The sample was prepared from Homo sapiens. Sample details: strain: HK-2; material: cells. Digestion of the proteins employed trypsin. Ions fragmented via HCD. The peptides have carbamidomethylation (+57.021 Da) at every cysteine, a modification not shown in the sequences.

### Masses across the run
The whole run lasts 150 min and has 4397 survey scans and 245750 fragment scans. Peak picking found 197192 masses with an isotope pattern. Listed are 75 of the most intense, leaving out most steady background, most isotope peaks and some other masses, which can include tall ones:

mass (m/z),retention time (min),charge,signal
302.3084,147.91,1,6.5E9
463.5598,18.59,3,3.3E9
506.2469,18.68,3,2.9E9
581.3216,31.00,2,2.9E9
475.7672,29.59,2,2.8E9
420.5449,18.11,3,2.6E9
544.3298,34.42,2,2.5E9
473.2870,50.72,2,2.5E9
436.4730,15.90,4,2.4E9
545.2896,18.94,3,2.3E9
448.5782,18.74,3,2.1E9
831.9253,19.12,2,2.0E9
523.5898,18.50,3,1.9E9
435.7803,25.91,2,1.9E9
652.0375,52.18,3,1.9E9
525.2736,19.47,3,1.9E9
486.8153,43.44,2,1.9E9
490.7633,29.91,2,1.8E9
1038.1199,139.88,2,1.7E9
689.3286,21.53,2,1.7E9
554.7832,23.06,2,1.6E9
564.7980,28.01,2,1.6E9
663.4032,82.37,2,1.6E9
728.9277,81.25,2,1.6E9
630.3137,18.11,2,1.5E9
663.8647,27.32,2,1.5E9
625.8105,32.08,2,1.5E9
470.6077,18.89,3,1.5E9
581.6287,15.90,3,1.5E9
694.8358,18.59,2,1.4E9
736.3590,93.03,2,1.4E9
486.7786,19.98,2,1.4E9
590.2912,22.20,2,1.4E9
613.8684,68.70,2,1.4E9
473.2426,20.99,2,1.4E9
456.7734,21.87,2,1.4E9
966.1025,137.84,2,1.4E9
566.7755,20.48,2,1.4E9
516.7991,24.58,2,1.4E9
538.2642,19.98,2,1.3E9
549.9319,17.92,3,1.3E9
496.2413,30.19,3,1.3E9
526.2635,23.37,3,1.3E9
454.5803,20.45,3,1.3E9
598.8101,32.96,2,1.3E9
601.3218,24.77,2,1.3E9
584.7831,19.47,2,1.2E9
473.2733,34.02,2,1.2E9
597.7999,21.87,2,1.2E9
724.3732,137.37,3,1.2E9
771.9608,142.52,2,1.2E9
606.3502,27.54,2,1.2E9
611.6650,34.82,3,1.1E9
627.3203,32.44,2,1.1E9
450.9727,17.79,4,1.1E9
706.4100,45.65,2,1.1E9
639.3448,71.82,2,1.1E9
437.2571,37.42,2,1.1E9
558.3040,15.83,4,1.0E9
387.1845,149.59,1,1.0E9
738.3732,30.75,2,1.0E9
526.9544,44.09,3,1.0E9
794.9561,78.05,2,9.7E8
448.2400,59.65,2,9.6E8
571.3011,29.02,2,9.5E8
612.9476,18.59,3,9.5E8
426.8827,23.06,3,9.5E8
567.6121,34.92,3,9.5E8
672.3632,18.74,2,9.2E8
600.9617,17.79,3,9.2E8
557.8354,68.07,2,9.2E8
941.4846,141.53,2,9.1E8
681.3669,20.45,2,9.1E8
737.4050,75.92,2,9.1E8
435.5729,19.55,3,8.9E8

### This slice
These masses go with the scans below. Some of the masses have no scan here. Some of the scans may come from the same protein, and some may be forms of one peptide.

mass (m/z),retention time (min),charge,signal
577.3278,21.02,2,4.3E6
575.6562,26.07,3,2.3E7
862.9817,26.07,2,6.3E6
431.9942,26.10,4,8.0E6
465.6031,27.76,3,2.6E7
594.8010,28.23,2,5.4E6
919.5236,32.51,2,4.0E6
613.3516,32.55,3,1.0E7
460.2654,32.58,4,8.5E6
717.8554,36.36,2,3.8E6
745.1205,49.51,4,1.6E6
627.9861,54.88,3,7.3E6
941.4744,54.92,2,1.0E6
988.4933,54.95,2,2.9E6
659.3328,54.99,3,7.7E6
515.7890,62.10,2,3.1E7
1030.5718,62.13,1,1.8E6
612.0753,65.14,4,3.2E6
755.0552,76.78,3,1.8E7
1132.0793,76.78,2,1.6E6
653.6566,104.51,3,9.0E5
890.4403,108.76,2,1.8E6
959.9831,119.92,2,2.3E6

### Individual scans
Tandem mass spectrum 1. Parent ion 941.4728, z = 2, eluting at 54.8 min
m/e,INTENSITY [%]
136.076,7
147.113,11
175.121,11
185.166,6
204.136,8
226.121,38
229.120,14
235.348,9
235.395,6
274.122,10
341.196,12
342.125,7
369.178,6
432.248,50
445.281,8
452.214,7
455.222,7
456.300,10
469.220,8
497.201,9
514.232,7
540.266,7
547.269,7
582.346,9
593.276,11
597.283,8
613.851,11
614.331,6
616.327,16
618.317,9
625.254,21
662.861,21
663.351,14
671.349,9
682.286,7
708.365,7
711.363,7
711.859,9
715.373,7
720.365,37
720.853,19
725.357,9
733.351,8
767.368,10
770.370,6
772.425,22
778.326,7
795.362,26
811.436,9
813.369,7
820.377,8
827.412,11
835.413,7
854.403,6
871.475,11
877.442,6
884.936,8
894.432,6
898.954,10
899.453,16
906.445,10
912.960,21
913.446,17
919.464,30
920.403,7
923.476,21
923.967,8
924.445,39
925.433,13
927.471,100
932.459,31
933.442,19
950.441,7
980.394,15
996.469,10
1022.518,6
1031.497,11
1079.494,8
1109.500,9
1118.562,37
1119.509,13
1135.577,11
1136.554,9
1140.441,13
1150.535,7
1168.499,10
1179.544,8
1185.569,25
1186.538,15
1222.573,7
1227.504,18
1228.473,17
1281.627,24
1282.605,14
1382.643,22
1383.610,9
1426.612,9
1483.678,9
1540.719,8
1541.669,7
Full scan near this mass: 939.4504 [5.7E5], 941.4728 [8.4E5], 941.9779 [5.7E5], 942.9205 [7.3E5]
Ion assignments:
y1: 147.113
y2: 204.136
y3: 341.196
y5: 616.327
y7: 772.425
y8: 871.475
y9: 1031.497
y10: 1118.562
y11: 1281.627
y12: 1382.643
y13: 1483.678
y14: 1540.719
y15^2: 827.412
y16^2: 884.936
b2: 229.120
y13-H2O^2: 733.351
precursor-H2O^2: 932.459
imm. Y: 136.076
Peptide candidates:
- IDLGTTYSCVGVFQHGK (0.99)
Source protein: Heat shock cognate 71 kDa protein (HSPA8, P11142) (or a close relative)

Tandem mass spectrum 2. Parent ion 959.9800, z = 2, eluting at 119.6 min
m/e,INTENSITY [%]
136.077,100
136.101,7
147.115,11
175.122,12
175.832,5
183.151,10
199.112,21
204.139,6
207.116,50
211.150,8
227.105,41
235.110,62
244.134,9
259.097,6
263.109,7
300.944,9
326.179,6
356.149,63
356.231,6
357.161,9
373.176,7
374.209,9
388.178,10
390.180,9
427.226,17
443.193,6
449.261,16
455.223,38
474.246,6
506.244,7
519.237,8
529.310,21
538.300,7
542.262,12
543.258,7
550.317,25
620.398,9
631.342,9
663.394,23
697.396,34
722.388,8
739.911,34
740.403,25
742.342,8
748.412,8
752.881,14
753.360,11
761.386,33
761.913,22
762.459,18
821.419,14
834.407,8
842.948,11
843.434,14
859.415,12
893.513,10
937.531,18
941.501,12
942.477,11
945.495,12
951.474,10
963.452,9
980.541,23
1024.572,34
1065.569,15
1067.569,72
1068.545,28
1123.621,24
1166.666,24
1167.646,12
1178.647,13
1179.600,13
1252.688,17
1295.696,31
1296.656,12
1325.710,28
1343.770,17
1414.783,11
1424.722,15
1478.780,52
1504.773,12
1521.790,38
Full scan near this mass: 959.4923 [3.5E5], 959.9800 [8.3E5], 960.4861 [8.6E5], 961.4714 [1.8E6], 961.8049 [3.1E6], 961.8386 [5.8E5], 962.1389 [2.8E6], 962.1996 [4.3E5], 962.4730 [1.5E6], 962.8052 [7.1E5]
Ion assignments:
y1: 147.115
y3: 449.261
y4: 550.317
y5: 663.394
y6: 762.459
y7: 893.513
y8: 980.541
y9: 1067.569
y11: 1295.696
y12: 1424.722
y13: 1521.790
y13^2: 761.386
b2: 235.110
b14^2: 821.419
y13-NH3: 1504.773
y13-NH3^2: 752.881
y14-NH3^2: 834.407
a2: 207.116
precursor-NH3^2: 951.474
internal-PEE: 356.149
internal-PEEV: 455.223
imm. Y: 136.077
Peptide candidates:
- SFYPEEVSSMVLTK[Carbamyl]MK (0.80)
- SFYPEEVSSMVLTKMK[Carbamyl] (0.10)
Positional isomers that this scan does not fully resolve.
Source protein: Heat shock cognate 71 kDa protein (HSPA8, P11142)

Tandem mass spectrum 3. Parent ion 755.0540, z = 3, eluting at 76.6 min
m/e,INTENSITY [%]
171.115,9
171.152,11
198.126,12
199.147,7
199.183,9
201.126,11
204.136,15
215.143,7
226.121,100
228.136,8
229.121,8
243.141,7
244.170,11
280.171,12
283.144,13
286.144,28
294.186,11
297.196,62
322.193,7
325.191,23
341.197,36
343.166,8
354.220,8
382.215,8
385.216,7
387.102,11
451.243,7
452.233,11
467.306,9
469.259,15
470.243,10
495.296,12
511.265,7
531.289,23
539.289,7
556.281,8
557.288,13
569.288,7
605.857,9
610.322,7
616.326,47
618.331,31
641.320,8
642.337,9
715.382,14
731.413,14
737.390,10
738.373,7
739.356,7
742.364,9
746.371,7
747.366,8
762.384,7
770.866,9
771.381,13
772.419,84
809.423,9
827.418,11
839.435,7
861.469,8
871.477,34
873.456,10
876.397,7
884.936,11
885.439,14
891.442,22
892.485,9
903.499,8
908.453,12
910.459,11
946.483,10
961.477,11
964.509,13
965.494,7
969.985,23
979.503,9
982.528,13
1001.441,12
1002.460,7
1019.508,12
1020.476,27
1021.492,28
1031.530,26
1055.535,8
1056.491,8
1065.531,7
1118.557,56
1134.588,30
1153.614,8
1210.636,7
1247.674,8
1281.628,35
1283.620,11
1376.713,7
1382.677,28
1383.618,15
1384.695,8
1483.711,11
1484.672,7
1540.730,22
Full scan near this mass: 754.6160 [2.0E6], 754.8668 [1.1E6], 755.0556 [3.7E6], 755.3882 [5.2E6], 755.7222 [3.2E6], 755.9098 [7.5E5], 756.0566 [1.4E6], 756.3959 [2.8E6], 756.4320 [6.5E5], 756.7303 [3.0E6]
Against scan 1, this peptide measures about 381.21 Da heavier. Shared peaks include scan 1's y5, y7, y8, y10, y11, y14, y15^2 and y16^2. Shifted by that mass: that scan's b2 to 610.322 (b7 here).
Ion assignments:
y2: 204.136
y3: 341.197
y4: 469.259
y5: 616.326
y6: 715.382
y7: 772.419
y8: 871.477
y9: 1031.530
y10: 1118.557
y11: 1281.628
y11^2: 641.320
y12: 1382.677
y13: 1483.711
y13^2: 742.364
y14: 1540.730
y14^2: 770.866
y15^2: 827.418
y16^2: 884.936
y18^2: 969.985
y19^2: 1019.508
b3: 226.121
b4: 325.191
b5: 382.215
b6: 495.296
b7: 610.322
b11: 982.528
y4-H2O: 451.243
y4-NH3: 452.233
y16-NH3^2: 876.397
y18-NH3^2: 961.477
b11-H2O: 964.509
b20-H2O^2: 1021.492
a3: 198.126
a4: 297.196
a5: 354.220
a6: 467.306
internal-AV: 171.115
internal-ID-CO: 201.126
internal-AVG: 228.136
internal-ID: 229.121
internal-GID: 286.144
y16^2 iso1: 885.439
Peptide candidates:
- GPAVGIDLGTTYSCVGVFQHGK (0.99)
Source protein: Heat shock cognate 71 kDa protein (HSPA8, P11142)

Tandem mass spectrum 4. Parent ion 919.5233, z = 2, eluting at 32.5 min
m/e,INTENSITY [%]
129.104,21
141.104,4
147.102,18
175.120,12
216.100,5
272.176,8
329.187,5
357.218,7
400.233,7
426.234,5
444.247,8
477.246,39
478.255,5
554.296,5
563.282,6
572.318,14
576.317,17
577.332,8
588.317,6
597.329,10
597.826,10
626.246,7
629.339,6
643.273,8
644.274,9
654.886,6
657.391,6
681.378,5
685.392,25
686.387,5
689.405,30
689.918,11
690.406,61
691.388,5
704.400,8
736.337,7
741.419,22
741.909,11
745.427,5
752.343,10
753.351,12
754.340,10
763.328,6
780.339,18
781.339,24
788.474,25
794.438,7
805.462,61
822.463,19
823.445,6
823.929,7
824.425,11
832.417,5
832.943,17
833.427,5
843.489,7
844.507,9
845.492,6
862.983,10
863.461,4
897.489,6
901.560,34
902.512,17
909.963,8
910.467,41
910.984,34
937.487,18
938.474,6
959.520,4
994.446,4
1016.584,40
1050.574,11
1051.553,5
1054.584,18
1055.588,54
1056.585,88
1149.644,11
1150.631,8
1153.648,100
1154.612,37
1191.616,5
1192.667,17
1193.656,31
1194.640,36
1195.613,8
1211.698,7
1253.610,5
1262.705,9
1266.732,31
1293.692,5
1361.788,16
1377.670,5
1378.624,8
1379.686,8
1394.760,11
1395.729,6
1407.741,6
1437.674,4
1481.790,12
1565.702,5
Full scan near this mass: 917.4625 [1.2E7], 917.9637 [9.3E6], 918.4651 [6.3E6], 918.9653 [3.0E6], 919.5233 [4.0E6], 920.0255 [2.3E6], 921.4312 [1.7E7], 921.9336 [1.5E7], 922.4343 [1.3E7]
Ion assignments:
y1: 175.120
y5: 477.246
y6: 576.317
y7: 689.405
y8: 788.474
y9: 901.560
y10: 1016.584
y11: 1153.648
y11^2: 577.332
y12: 1266.732
y14^2: 741.419
y15^2: 805.462
y16^2: 862.983
b3: 357.218
b4: 444.247
b5: 572.318
b6: 685.392
b7: 822.463
b8: 937.487
b9: 1050.574
b10: 1149.644
b11: 1262.705
b12: 1361.788
b4-H2O: 426.234
b5-H2O: 554.296
b16-H2O^2: 823.445
internal-SQ: 216.100
internal-SQI: 329.187
Peptide candidates:
- LDKSQIHDIVLVGGSTR (0.99)
Source protein: Heat shock cognate 71 kDa protein (HSPA8, P11142)

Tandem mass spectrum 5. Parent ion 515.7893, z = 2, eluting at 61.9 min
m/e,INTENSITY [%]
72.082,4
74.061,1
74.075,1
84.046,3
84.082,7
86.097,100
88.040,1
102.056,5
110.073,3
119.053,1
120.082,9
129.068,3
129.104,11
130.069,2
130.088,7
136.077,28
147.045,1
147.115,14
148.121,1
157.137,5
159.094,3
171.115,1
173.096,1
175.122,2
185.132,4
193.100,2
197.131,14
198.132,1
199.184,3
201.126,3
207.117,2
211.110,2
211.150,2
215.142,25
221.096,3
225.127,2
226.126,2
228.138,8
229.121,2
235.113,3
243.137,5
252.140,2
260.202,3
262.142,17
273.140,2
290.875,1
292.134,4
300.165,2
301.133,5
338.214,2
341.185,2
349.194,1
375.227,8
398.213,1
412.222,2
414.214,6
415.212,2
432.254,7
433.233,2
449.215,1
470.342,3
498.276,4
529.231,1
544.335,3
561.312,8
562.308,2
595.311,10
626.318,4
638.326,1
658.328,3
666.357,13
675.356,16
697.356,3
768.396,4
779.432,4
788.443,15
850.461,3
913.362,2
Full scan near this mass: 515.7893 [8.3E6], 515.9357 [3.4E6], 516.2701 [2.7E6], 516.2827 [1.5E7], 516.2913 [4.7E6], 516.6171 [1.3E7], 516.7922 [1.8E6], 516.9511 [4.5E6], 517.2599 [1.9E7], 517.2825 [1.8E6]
Ion assignments:
y1: 147.115
y2: 262.142
y3: 375.227
y4: 561.312
y5: 675.356
y6: 788.443
b2: 243.137
y1-H2O: 129.104
y1-NH3: 130.088
y5-NH3: 658.328
b2-H2O: 225.127
b3-H2O: 338.214
a1: 102.056
a2: 215.142
internal-LD-CO: 201.126
internal-IN: 228.138
internal-LD: 229.121
internal-NW-CO: 273.140
internal-NW: 301.133
imm. E-H2O: 84.046
imm. K-NH3: 84.082
imm. L/I: 86.097
imm. D: 88.040
imm. W: 159.094
Peptide candidates:
- EIINWLDK (0.99)
Source protein: Heat shock cognate 71 kDa protein (HSPA8, P11142)

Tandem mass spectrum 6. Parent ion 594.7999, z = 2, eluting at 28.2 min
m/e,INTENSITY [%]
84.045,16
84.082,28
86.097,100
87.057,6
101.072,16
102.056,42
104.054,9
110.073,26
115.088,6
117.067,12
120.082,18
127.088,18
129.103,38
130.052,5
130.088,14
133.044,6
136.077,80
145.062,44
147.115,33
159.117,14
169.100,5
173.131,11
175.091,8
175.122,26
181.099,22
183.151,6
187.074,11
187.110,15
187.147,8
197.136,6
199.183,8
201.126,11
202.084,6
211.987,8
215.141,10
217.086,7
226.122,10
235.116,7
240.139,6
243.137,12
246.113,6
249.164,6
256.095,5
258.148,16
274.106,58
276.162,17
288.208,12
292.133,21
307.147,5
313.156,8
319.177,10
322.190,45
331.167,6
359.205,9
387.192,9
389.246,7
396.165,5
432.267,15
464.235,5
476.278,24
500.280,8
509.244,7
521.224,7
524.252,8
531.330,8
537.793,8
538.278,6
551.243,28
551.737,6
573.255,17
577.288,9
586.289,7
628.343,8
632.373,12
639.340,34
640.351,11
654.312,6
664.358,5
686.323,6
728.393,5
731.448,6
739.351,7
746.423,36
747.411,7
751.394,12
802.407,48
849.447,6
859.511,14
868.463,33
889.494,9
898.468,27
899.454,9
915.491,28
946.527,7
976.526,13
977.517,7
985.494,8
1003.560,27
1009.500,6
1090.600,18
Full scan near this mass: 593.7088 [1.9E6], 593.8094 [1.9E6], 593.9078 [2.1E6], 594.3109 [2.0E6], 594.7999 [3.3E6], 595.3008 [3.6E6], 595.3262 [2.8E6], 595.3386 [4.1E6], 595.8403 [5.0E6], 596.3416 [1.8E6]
Ion assignments:
y1: 147.115
y3: 389.246
y4: 476.278
y5: 639.340
y6: 802.407
y7: 915.491
b2: 145.062
b3: 274.106
b4: 387.192
y1-H2O: 129.103
y1-NH3: 130.088
y2-H2O: 258.148
y7-NH3: 898.468
b3-H2O: 256.095
a2: 117.067
a3: 246.113
precursor-NH3^2: 586.289
imm. E-H2O: 84.045
imm. K-NH3: 84.082
imm. L/I: 86.097
imm. E: 102.056
imm. Y: 136.077
Peptide candidates:
- SGELYYSIEK (0.99)
Source protein: TP53-binding protein 1 (TP53BP1, Q12888)

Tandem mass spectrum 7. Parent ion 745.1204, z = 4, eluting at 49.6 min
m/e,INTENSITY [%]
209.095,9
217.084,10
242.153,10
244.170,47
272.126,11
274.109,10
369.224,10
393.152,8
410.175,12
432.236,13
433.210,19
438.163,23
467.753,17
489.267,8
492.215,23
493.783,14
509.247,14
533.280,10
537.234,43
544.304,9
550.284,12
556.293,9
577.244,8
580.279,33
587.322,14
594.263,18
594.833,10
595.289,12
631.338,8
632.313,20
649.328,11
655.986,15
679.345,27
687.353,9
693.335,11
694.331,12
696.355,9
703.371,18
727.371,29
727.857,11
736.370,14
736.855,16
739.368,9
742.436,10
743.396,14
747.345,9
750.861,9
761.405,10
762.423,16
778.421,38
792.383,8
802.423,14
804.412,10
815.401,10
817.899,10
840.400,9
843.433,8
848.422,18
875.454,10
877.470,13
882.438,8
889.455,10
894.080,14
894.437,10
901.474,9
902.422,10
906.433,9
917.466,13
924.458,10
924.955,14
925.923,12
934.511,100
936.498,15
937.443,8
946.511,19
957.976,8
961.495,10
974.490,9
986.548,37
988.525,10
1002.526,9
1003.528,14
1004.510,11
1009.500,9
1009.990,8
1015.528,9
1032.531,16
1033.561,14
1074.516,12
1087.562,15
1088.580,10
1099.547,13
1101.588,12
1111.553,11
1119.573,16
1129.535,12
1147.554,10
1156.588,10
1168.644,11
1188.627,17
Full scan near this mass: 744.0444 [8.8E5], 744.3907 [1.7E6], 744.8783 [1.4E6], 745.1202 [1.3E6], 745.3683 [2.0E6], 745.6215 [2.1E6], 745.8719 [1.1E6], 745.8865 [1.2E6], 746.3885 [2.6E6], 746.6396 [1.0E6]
Ion assignments:
y2: 244.170
y6: 742.436
y8: 986.548
y8^2: 493.783
y9^2: 544.304
y13^2: 739.368
b5^2: 242.153
b8: 762.423
b10^2: 489.267
b14^2: 750.861
y12-NH3^2: 687.353
Peptide candidates:
- LGKPSAHASQSFCESSSETPFHFTLPK (0.90)
Source protein: TP53-binding protein 1 (TP53BP1, Q12888)

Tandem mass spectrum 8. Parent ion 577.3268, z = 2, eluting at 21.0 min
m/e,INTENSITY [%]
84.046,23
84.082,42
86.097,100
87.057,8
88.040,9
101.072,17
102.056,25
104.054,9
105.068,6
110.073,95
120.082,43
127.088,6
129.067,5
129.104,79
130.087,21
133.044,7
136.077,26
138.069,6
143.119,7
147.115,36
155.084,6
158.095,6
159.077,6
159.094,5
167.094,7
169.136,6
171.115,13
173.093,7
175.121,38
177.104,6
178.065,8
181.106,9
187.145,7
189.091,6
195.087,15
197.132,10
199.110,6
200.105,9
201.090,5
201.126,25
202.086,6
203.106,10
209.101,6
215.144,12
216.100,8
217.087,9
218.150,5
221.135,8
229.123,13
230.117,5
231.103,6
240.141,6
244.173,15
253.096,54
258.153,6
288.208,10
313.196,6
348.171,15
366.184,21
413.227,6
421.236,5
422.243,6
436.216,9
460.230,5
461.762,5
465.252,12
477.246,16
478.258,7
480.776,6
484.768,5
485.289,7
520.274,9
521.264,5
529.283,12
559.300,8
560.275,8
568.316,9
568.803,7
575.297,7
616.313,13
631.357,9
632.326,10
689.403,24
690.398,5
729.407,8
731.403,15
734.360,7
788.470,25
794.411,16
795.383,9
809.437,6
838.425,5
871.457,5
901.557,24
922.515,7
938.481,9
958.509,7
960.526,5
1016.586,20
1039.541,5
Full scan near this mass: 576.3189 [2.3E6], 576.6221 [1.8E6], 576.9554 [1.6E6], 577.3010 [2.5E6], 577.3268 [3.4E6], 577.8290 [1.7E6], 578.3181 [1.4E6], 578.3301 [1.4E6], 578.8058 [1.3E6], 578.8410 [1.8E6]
Ion assignments:
y1: 175.121
y5: 477.246
y7: 689.403
y8: 788.470
y9: 901.557
y10: 1016.586
b2: 253.096
b3: 366.184
b4: 465.252
y1-NH3: 158.095
b3-H2O: 348.171
precursor-H2O^2: 568.316
internal-GGS: 202.086
imm. L/I: 86.097
imm. D: 88.040
imm. H: 110.073
Peptide candidates:
- HDIVLVGGSTR (0.50)
- HDLVLVGGSTR (0.50)
Leucine and isoleucine cannot be told apart here.
Source protein: Heat shock cognate 71 kDa protein (HSPA8, P11142) (or a close relative)

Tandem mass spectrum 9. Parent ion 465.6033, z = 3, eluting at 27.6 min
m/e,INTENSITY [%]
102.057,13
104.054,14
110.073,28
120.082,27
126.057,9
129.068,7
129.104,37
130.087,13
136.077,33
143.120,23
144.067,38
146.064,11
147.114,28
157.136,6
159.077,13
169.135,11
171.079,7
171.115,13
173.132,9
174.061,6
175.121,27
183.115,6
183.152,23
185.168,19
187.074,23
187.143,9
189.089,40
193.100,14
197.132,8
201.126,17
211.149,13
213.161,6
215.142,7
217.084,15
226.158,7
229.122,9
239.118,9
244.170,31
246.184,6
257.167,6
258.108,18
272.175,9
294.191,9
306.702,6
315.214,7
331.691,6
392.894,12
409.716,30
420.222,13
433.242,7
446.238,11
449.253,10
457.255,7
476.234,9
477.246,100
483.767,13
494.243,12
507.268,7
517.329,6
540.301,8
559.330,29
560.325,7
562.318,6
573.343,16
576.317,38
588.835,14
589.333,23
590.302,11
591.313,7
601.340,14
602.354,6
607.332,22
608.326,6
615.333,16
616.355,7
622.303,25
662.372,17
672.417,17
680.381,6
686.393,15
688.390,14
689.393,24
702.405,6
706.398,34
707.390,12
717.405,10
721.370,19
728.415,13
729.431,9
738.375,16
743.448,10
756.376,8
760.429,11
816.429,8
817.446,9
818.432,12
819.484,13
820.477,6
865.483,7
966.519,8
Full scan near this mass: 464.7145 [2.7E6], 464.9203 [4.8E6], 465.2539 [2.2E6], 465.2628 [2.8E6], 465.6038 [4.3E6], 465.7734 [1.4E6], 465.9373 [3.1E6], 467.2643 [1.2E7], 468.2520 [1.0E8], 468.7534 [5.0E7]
Ion assignments:
y1: 175.121
y4: 420.222
y5: 477.246
y6: 576.317
y7: 689.393
b4: 494.243
b5: 607.332
b6: 706.398
b7: 819.484
b11^2: 560.325
b4-H2O: 476.234
b5-NH3: 590.302
b6-H2O: 688.390
imm. H: 110.073
Peptide candidates:
- QIHDLVLVGGSTR (0.50)
- QIHDIVLVGGSTR (0.50)
Leucine and isoleucine cannot be told apart here.
Source protein: Heat shock cognate 71 kDa protein (HSPA8, P11142) (or a close relative)

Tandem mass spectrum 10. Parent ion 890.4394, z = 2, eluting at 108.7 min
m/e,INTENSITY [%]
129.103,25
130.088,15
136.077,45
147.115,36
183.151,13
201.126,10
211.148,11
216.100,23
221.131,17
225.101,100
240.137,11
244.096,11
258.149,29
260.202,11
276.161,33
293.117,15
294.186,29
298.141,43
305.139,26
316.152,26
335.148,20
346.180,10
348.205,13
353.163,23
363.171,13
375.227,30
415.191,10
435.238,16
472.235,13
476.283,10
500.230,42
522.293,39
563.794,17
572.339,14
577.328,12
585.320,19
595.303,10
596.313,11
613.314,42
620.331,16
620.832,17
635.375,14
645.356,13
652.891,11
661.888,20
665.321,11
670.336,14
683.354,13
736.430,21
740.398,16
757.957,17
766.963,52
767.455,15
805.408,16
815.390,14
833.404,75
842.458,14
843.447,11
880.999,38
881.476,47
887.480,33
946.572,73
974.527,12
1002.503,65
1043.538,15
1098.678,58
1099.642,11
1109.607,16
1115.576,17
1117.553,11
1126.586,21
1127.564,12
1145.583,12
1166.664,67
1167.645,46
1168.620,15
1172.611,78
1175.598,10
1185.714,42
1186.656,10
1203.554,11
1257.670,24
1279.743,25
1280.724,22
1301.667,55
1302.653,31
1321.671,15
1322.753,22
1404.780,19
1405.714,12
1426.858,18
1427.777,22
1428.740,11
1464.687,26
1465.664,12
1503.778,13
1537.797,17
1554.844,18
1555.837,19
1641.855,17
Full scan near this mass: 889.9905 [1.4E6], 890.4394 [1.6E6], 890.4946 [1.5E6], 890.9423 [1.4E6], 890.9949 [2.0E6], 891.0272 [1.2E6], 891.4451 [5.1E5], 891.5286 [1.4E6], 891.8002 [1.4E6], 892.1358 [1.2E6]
Ion assignments:
y4: 476.283
y5: 577.328
y6: 740.398
y8: 1002.503
y9: 1115.576
y10: 1172.611
y12: 1464.687
b3: 316.152
b3-H2O: 298.141
imm. Y: 136.077
Peptide candidates:
- DSLYEGIDFYTSITR (0.90)
Source protein: Heat shock cognate 71 kDa protein (HSPA8, P11142) (or a close relative)

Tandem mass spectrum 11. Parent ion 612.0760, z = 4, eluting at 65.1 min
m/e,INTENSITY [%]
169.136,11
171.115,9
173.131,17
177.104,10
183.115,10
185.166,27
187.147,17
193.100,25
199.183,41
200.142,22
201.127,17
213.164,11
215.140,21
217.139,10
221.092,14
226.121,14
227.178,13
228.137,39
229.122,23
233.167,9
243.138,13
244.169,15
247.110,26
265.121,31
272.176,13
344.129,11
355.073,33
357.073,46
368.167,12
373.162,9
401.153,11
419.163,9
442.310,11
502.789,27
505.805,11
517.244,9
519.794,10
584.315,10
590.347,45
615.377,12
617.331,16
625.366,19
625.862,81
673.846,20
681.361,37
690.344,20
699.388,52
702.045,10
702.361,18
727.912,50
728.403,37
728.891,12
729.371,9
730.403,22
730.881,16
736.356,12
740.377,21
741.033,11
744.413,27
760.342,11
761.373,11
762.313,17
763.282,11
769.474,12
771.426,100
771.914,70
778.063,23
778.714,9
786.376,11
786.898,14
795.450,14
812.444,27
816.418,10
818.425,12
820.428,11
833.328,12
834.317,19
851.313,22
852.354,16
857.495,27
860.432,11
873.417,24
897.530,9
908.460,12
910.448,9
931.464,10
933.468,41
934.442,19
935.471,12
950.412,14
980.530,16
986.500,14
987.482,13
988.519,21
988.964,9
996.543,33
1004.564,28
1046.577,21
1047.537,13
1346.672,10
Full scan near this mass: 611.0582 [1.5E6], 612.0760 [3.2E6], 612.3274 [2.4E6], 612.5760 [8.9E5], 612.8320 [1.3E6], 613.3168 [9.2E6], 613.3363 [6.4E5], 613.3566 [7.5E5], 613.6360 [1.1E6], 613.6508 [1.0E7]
Ion assignments:
y6: 690.344
y7: 818.425
y8: 933.468
y11: 1346.672
y11^2: 673.846
y15^2: 908.460
y18^3: 740.377
y19^3: 778.063
b2: 227.178
b7: 873.417
b8: 986.500
b15^2: 935.471
a2: 199.183
Peptide candidates:
- ILDKCNEIINWLDKNQTAEK (0.90)
Source protein: Heat shock cognate 71 kDa protein (HSPA8, P11142)

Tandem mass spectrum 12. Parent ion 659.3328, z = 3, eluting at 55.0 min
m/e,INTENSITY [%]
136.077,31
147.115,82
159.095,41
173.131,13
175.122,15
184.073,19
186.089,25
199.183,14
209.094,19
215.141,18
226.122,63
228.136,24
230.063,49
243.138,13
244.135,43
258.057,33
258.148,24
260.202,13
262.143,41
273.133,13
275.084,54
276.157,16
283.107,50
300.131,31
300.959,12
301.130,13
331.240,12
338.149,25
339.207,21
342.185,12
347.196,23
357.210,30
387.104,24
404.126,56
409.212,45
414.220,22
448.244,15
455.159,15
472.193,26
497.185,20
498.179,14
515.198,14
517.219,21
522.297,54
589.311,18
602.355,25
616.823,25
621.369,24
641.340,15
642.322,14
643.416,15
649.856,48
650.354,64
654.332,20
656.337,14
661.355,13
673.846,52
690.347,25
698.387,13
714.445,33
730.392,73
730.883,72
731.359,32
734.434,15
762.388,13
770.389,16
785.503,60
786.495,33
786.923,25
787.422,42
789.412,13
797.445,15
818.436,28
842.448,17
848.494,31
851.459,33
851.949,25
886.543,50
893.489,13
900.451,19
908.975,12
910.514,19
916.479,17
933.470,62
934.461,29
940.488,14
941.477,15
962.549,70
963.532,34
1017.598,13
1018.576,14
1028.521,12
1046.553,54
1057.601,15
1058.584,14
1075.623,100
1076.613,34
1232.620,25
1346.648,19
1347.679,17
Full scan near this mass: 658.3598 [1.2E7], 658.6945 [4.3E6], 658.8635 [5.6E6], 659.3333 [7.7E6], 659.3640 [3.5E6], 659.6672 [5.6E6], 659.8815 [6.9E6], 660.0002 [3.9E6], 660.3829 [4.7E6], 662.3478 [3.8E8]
Compared with scan 11, this peptide measures about 469.30 Da lighter. Recurring here: scan 11's y6, y7, y8, y11 and y11^2. Moved by the same mass: scan 11's b7 to 404.126 (b3 here).
Ion assignments:
y1: 147.115
y2: 276.157
y3: 347.196
y4: 448.244
y6: 690.347
y7: 818.436
y8: 933.470
y9: 1046.553
y10: 1232.620
y10^2: 616.823
y11: 1346.648
y11^2: 673.846
y12^2: 730.392
y13^2: 786.923
y14^2: 851.459
b2: 275.084
b3: 404.126
b4: 517.219
y2-H2O: 258.148
y9-H2O: 1028.521
y14-H2O^2: 842.448
b2-NH3: 258.057
b3-NH3: 387.104
imm. W: 159.095
y13^2 iso1: 787.422
Peptide candidates:
- CNEIINWLDKNQTAEK (0.99)
Source protein: Heat shock cognate 71 kDa protein (HSPA8, P11142)
Probably co-isolated: DKLNNLVLFDK (2+), giving y2 262.143, y3 409.212, y4 522.297, y5 621.369, b6 698.387, y7 848.494, y9 1075.623

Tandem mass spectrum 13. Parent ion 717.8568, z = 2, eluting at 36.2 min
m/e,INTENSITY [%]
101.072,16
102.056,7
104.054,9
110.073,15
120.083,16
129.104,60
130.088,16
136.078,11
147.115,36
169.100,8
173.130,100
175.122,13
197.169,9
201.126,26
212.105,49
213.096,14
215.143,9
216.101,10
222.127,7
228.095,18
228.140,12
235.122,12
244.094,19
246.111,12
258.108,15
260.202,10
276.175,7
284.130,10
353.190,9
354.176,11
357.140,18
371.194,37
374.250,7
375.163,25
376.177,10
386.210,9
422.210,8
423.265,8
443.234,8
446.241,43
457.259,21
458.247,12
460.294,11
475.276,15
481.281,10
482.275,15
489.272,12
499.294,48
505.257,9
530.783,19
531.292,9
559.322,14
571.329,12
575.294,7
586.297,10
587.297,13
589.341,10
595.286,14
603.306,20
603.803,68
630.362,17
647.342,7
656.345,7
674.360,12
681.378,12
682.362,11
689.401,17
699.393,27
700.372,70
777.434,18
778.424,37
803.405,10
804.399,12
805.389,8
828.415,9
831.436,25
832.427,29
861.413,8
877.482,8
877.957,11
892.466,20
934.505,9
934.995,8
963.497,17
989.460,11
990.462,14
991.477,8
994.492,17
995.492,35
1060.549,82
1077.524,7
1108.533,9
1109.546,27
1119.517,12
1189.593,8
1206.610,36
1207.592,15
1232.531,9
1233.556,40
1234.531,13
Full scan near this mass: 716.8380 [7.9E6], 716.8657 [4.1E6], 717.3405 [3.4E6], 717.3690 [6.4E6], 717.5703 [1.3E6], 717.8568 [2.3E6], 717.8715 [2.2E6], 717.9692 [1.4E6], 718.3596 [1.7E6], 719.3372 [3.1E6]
Ion assignments:
y1: 175.122
y4: 446.241
y5: 559.322
y6: 630.362
y7: 777.434
y8: 892.466
y9: 963.497
y10: 1060.549
y10^2: 530.783
y11: 1189.593
b3: 246.111
b10: 989.460
y11-H2O^2: 586.297
b3-H2O: 228.095
b4-H2O: 357.140
imm. E: 102.056
imm. F: 120.083
Peptide candidates:
- SGTEPADFALPSSR (0.99)
Source protein: TP53-binding protein 1 (TP53BP1, Q12888)

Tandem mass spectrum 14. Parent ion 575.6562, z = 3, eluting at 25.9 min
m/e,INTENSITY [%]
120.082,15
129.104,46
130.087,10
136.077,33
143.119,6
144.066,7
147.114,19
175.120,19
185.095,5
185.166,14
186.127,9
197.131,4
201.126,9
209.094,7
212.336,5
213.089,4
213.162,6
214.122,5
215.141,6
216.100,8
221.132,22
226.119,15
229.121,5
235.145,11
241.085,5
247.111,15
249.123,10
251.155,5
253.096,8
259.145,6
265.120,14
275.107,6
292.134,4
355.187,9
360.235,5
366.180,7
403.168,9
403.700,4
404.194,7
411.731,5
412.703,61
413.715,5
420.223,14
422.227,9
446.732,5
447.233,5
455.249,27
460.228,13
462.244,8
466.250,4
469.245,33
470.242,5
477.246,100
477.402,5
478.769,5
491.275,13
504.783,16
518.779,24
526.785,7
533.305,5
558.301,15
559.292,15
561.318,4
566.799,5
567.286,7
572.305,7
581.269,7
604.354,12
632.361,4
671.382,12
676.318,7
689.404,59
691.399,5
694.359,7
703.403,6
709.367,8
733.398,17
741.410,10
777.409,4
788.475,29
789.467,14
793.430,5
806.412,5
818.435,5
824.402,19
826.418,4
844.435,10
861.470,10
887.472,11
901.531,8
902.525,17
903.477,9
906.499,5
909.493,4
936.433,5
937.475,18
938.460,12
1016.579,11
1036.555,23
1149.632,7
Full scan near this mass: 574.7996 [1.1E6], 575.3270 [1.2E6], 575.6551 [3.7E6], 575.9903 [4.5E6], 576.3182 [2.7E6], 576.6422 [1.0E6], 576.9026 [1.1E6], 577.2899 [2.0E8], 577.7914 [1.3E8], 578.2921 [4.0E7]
Against scan 4, this peptide measures about 113.09 Da lighter. The peaks in common include scan 4's y1, y5, y7, y8, y10 and y14^2. Shifted by that mass: that scan's b6 to 572.305 (b5 here), b7 to 709.367 (b6 here), b8 to 824.402 (b7 here), b9 to 937.475 (b8 here), b10 to 1036.555 (b9 here).
Ion assignments:
y1: 175.120
y4: 420.223
y5: 477.246
y7: 689.404
y8: 788.475
y10: 1016.579
y14^2: 741.410
b5: 572.305
b6: 709.367
b6^2: 355.187
b7: 824.402
b7^2: 412.703
b8: 937.475
b8^2: 469.245
b9: 1036.555
b9^2: 518.779
b10: 1149.632
y2-NH3: 259.145
y6-H2O: 558.301
y6-NH3: 559.292
y7-H2O: 671.382
b2-H2O: 226.119
b7-H2O^2: 403.700
b7-NH3^2: 404.194
b10-NH3^2: 566.799
internal-IV-CO: 185.166
internal-DI-CO: 201.126
internal-IV: 213.162
internal-VGG: 214.122
internal-SQ: 216.100
internal-DI: 229.121
internal-HD: 253.096
internal-IHD: 366.180
Peptide candidates:
- DKSQIHDIVLVGGSTR (0.98)
Source protein: Heat shock cognate 71 kDa protein (HSPA8, P11142)

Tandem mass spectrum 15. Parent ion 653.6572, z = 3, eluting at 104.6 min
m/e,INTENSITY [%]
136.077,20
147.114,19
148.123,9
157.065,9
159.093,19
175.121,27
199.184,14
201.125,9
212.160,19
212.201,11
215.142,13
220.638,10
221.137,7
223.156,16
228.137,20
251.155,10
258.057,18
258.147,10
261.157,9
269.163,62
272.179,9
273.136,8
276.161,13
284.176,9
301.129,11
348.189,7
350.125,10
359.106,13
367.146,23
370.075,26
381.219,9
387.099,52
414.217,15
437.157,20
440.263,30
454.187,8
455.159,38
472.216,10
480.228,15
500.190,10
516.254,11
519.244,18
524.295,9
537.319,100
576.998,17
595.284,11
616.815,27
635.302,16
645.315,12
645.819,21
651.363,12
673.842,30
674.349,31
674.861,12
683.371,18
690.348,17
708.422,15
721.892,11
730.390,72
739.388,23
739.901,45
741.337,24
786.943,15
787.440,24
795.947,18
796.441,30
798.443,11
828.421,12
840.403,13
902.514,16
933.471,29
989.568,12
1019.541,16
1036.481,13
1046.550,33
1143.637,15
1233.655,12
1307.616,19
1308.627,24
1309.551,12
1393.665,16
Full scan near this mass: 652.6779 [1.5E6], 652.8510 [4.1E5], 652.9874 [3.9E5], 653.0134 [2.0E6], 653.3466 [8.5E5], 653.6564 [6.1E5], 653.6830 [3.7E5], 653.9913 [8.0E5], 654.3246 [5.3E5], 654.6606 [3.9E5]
Relative to scan 12, the neutral mass is about 17.03 Da lighter. The peaks in common include scan 12's y1, y2, y6, y8, y9, y10^2, y11^2 and y12^2. Moved by the same mass: that scan's b2 to 258.057, b3 to 387.099, b4 to 500.190.
Ion assignments:
y1: 147.114
y2: 276.161
y6: 690.348
y8: 933.471
y9: 1046.550
y10^2: 616.815
y11^2: 673.842
y12^2: 730.390
y13^2: 786.943
b2: 258.057
b3: 387.099
b4: 500.190
b10^2: 635.302
y2-H2O: 258.147
b3-NH3: 370.075
a3: 359.106
internal-INW: 414.217
imm. W: 159.093
y11^2 iso1: 674.349
y13^2 iso1: 787.440
Peptide candidates:
- CN[Ammonia-loss]EIINWLDKNQTAEK (0.75)
Source protein: Heat shock cognate 71 kDa protein (HSPA8, P11142), if the peptide is right

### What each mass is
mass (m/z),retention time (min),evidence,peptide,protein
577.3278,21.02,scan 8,HDIVLVGGSTR (I or L uncertain),HSPA8 (or a close relative)
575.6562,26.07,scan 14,DKSQIHDIVLVGGSTR,HSPA8
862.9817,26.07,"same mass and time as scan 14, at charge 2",DKSQIHDIVLVGGSTR,HSPA8
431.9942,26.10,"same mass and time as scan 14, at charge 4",DKSQIHDIVLVGGSTR,HSPA8
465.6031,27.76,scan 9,QIHDLVLVGGSTR (I or L uncertain),HSPA8 (or a close relative)
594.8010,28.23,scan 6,SGELYYSIEK,TP53BP1
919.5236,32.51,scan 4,LDKSQIHDIVLVGGSTR,HSPA8
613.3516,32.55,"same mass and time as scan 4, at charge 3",LDKSQIHDIVLVGGSTR,HSPA8
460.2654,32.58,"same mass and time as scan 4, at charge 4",LDKSQIHDIVLVGGSTR,HSPA8
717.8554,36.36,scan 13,SGTEPADFALPSSR,TP53BP1
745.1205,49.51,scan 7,LGKPSAHASQSFCESSSETPFHFTLPK,TP53BP1
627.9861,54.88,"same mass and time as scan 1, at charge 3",IDLGTTYSCVGVFQHGK,HSPA8 (or a close relative)
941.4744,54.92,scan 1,IDLGTTYSCVGVFQHGK,HSPA8 (or a close relative)
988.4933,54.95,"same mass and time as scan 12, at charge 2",CNEIINWLDKNQTAEK,HSPA8
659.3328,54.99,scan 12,CNEIINWLDKNQTAEK,HSPA8
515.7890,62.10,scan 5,EIINWLDK,HSPA8
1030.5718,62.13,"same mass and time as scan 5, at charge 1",EIINWLDK,HSPA8
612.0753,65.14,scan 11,ILDKCNEIINWLDKNQTAEK,HSPA8
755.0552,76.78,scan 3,GPAVGIDLGTTYSCVGVFQHGK,HSPA8
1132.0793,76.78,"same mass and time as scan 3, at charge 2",GPAVGIDLGTTYSCVGVFQHGK,HSPA8
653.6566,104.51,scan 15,CN[Ammonia-loss]EIINWLDKNQTAEK (uncertain),"HSPA8, if the peptide is right"
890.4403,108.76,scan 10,DSLYEGIDFYTSITR,HSPA8 (or a close relative)
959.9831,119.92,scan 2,SFYPEEVSSMVLTK[Carbamyl]MK (site uncertain),HSPA8

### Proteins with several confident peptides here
- Scans 1, 2, 3, 4, 5, 8, 9, 10, 11, 12 and 14: 11 peptides of Heat shock cognate 71 kDa protein (HSPA8, P11142). These scans cover residues 4-25, 113-128, 285-299, 326-342 and 570-589 of its 646 residues. 4 of the peptides could also come from a close relative. Scan 15 may belong here too.
- Scans 6, 7 and 13: 3 peptides of TP53-binding protein 1 (TP53BP1, Q12888). These scans cover residues 884-910, 1342-1355 and 1565-1574 of its 1972 residues.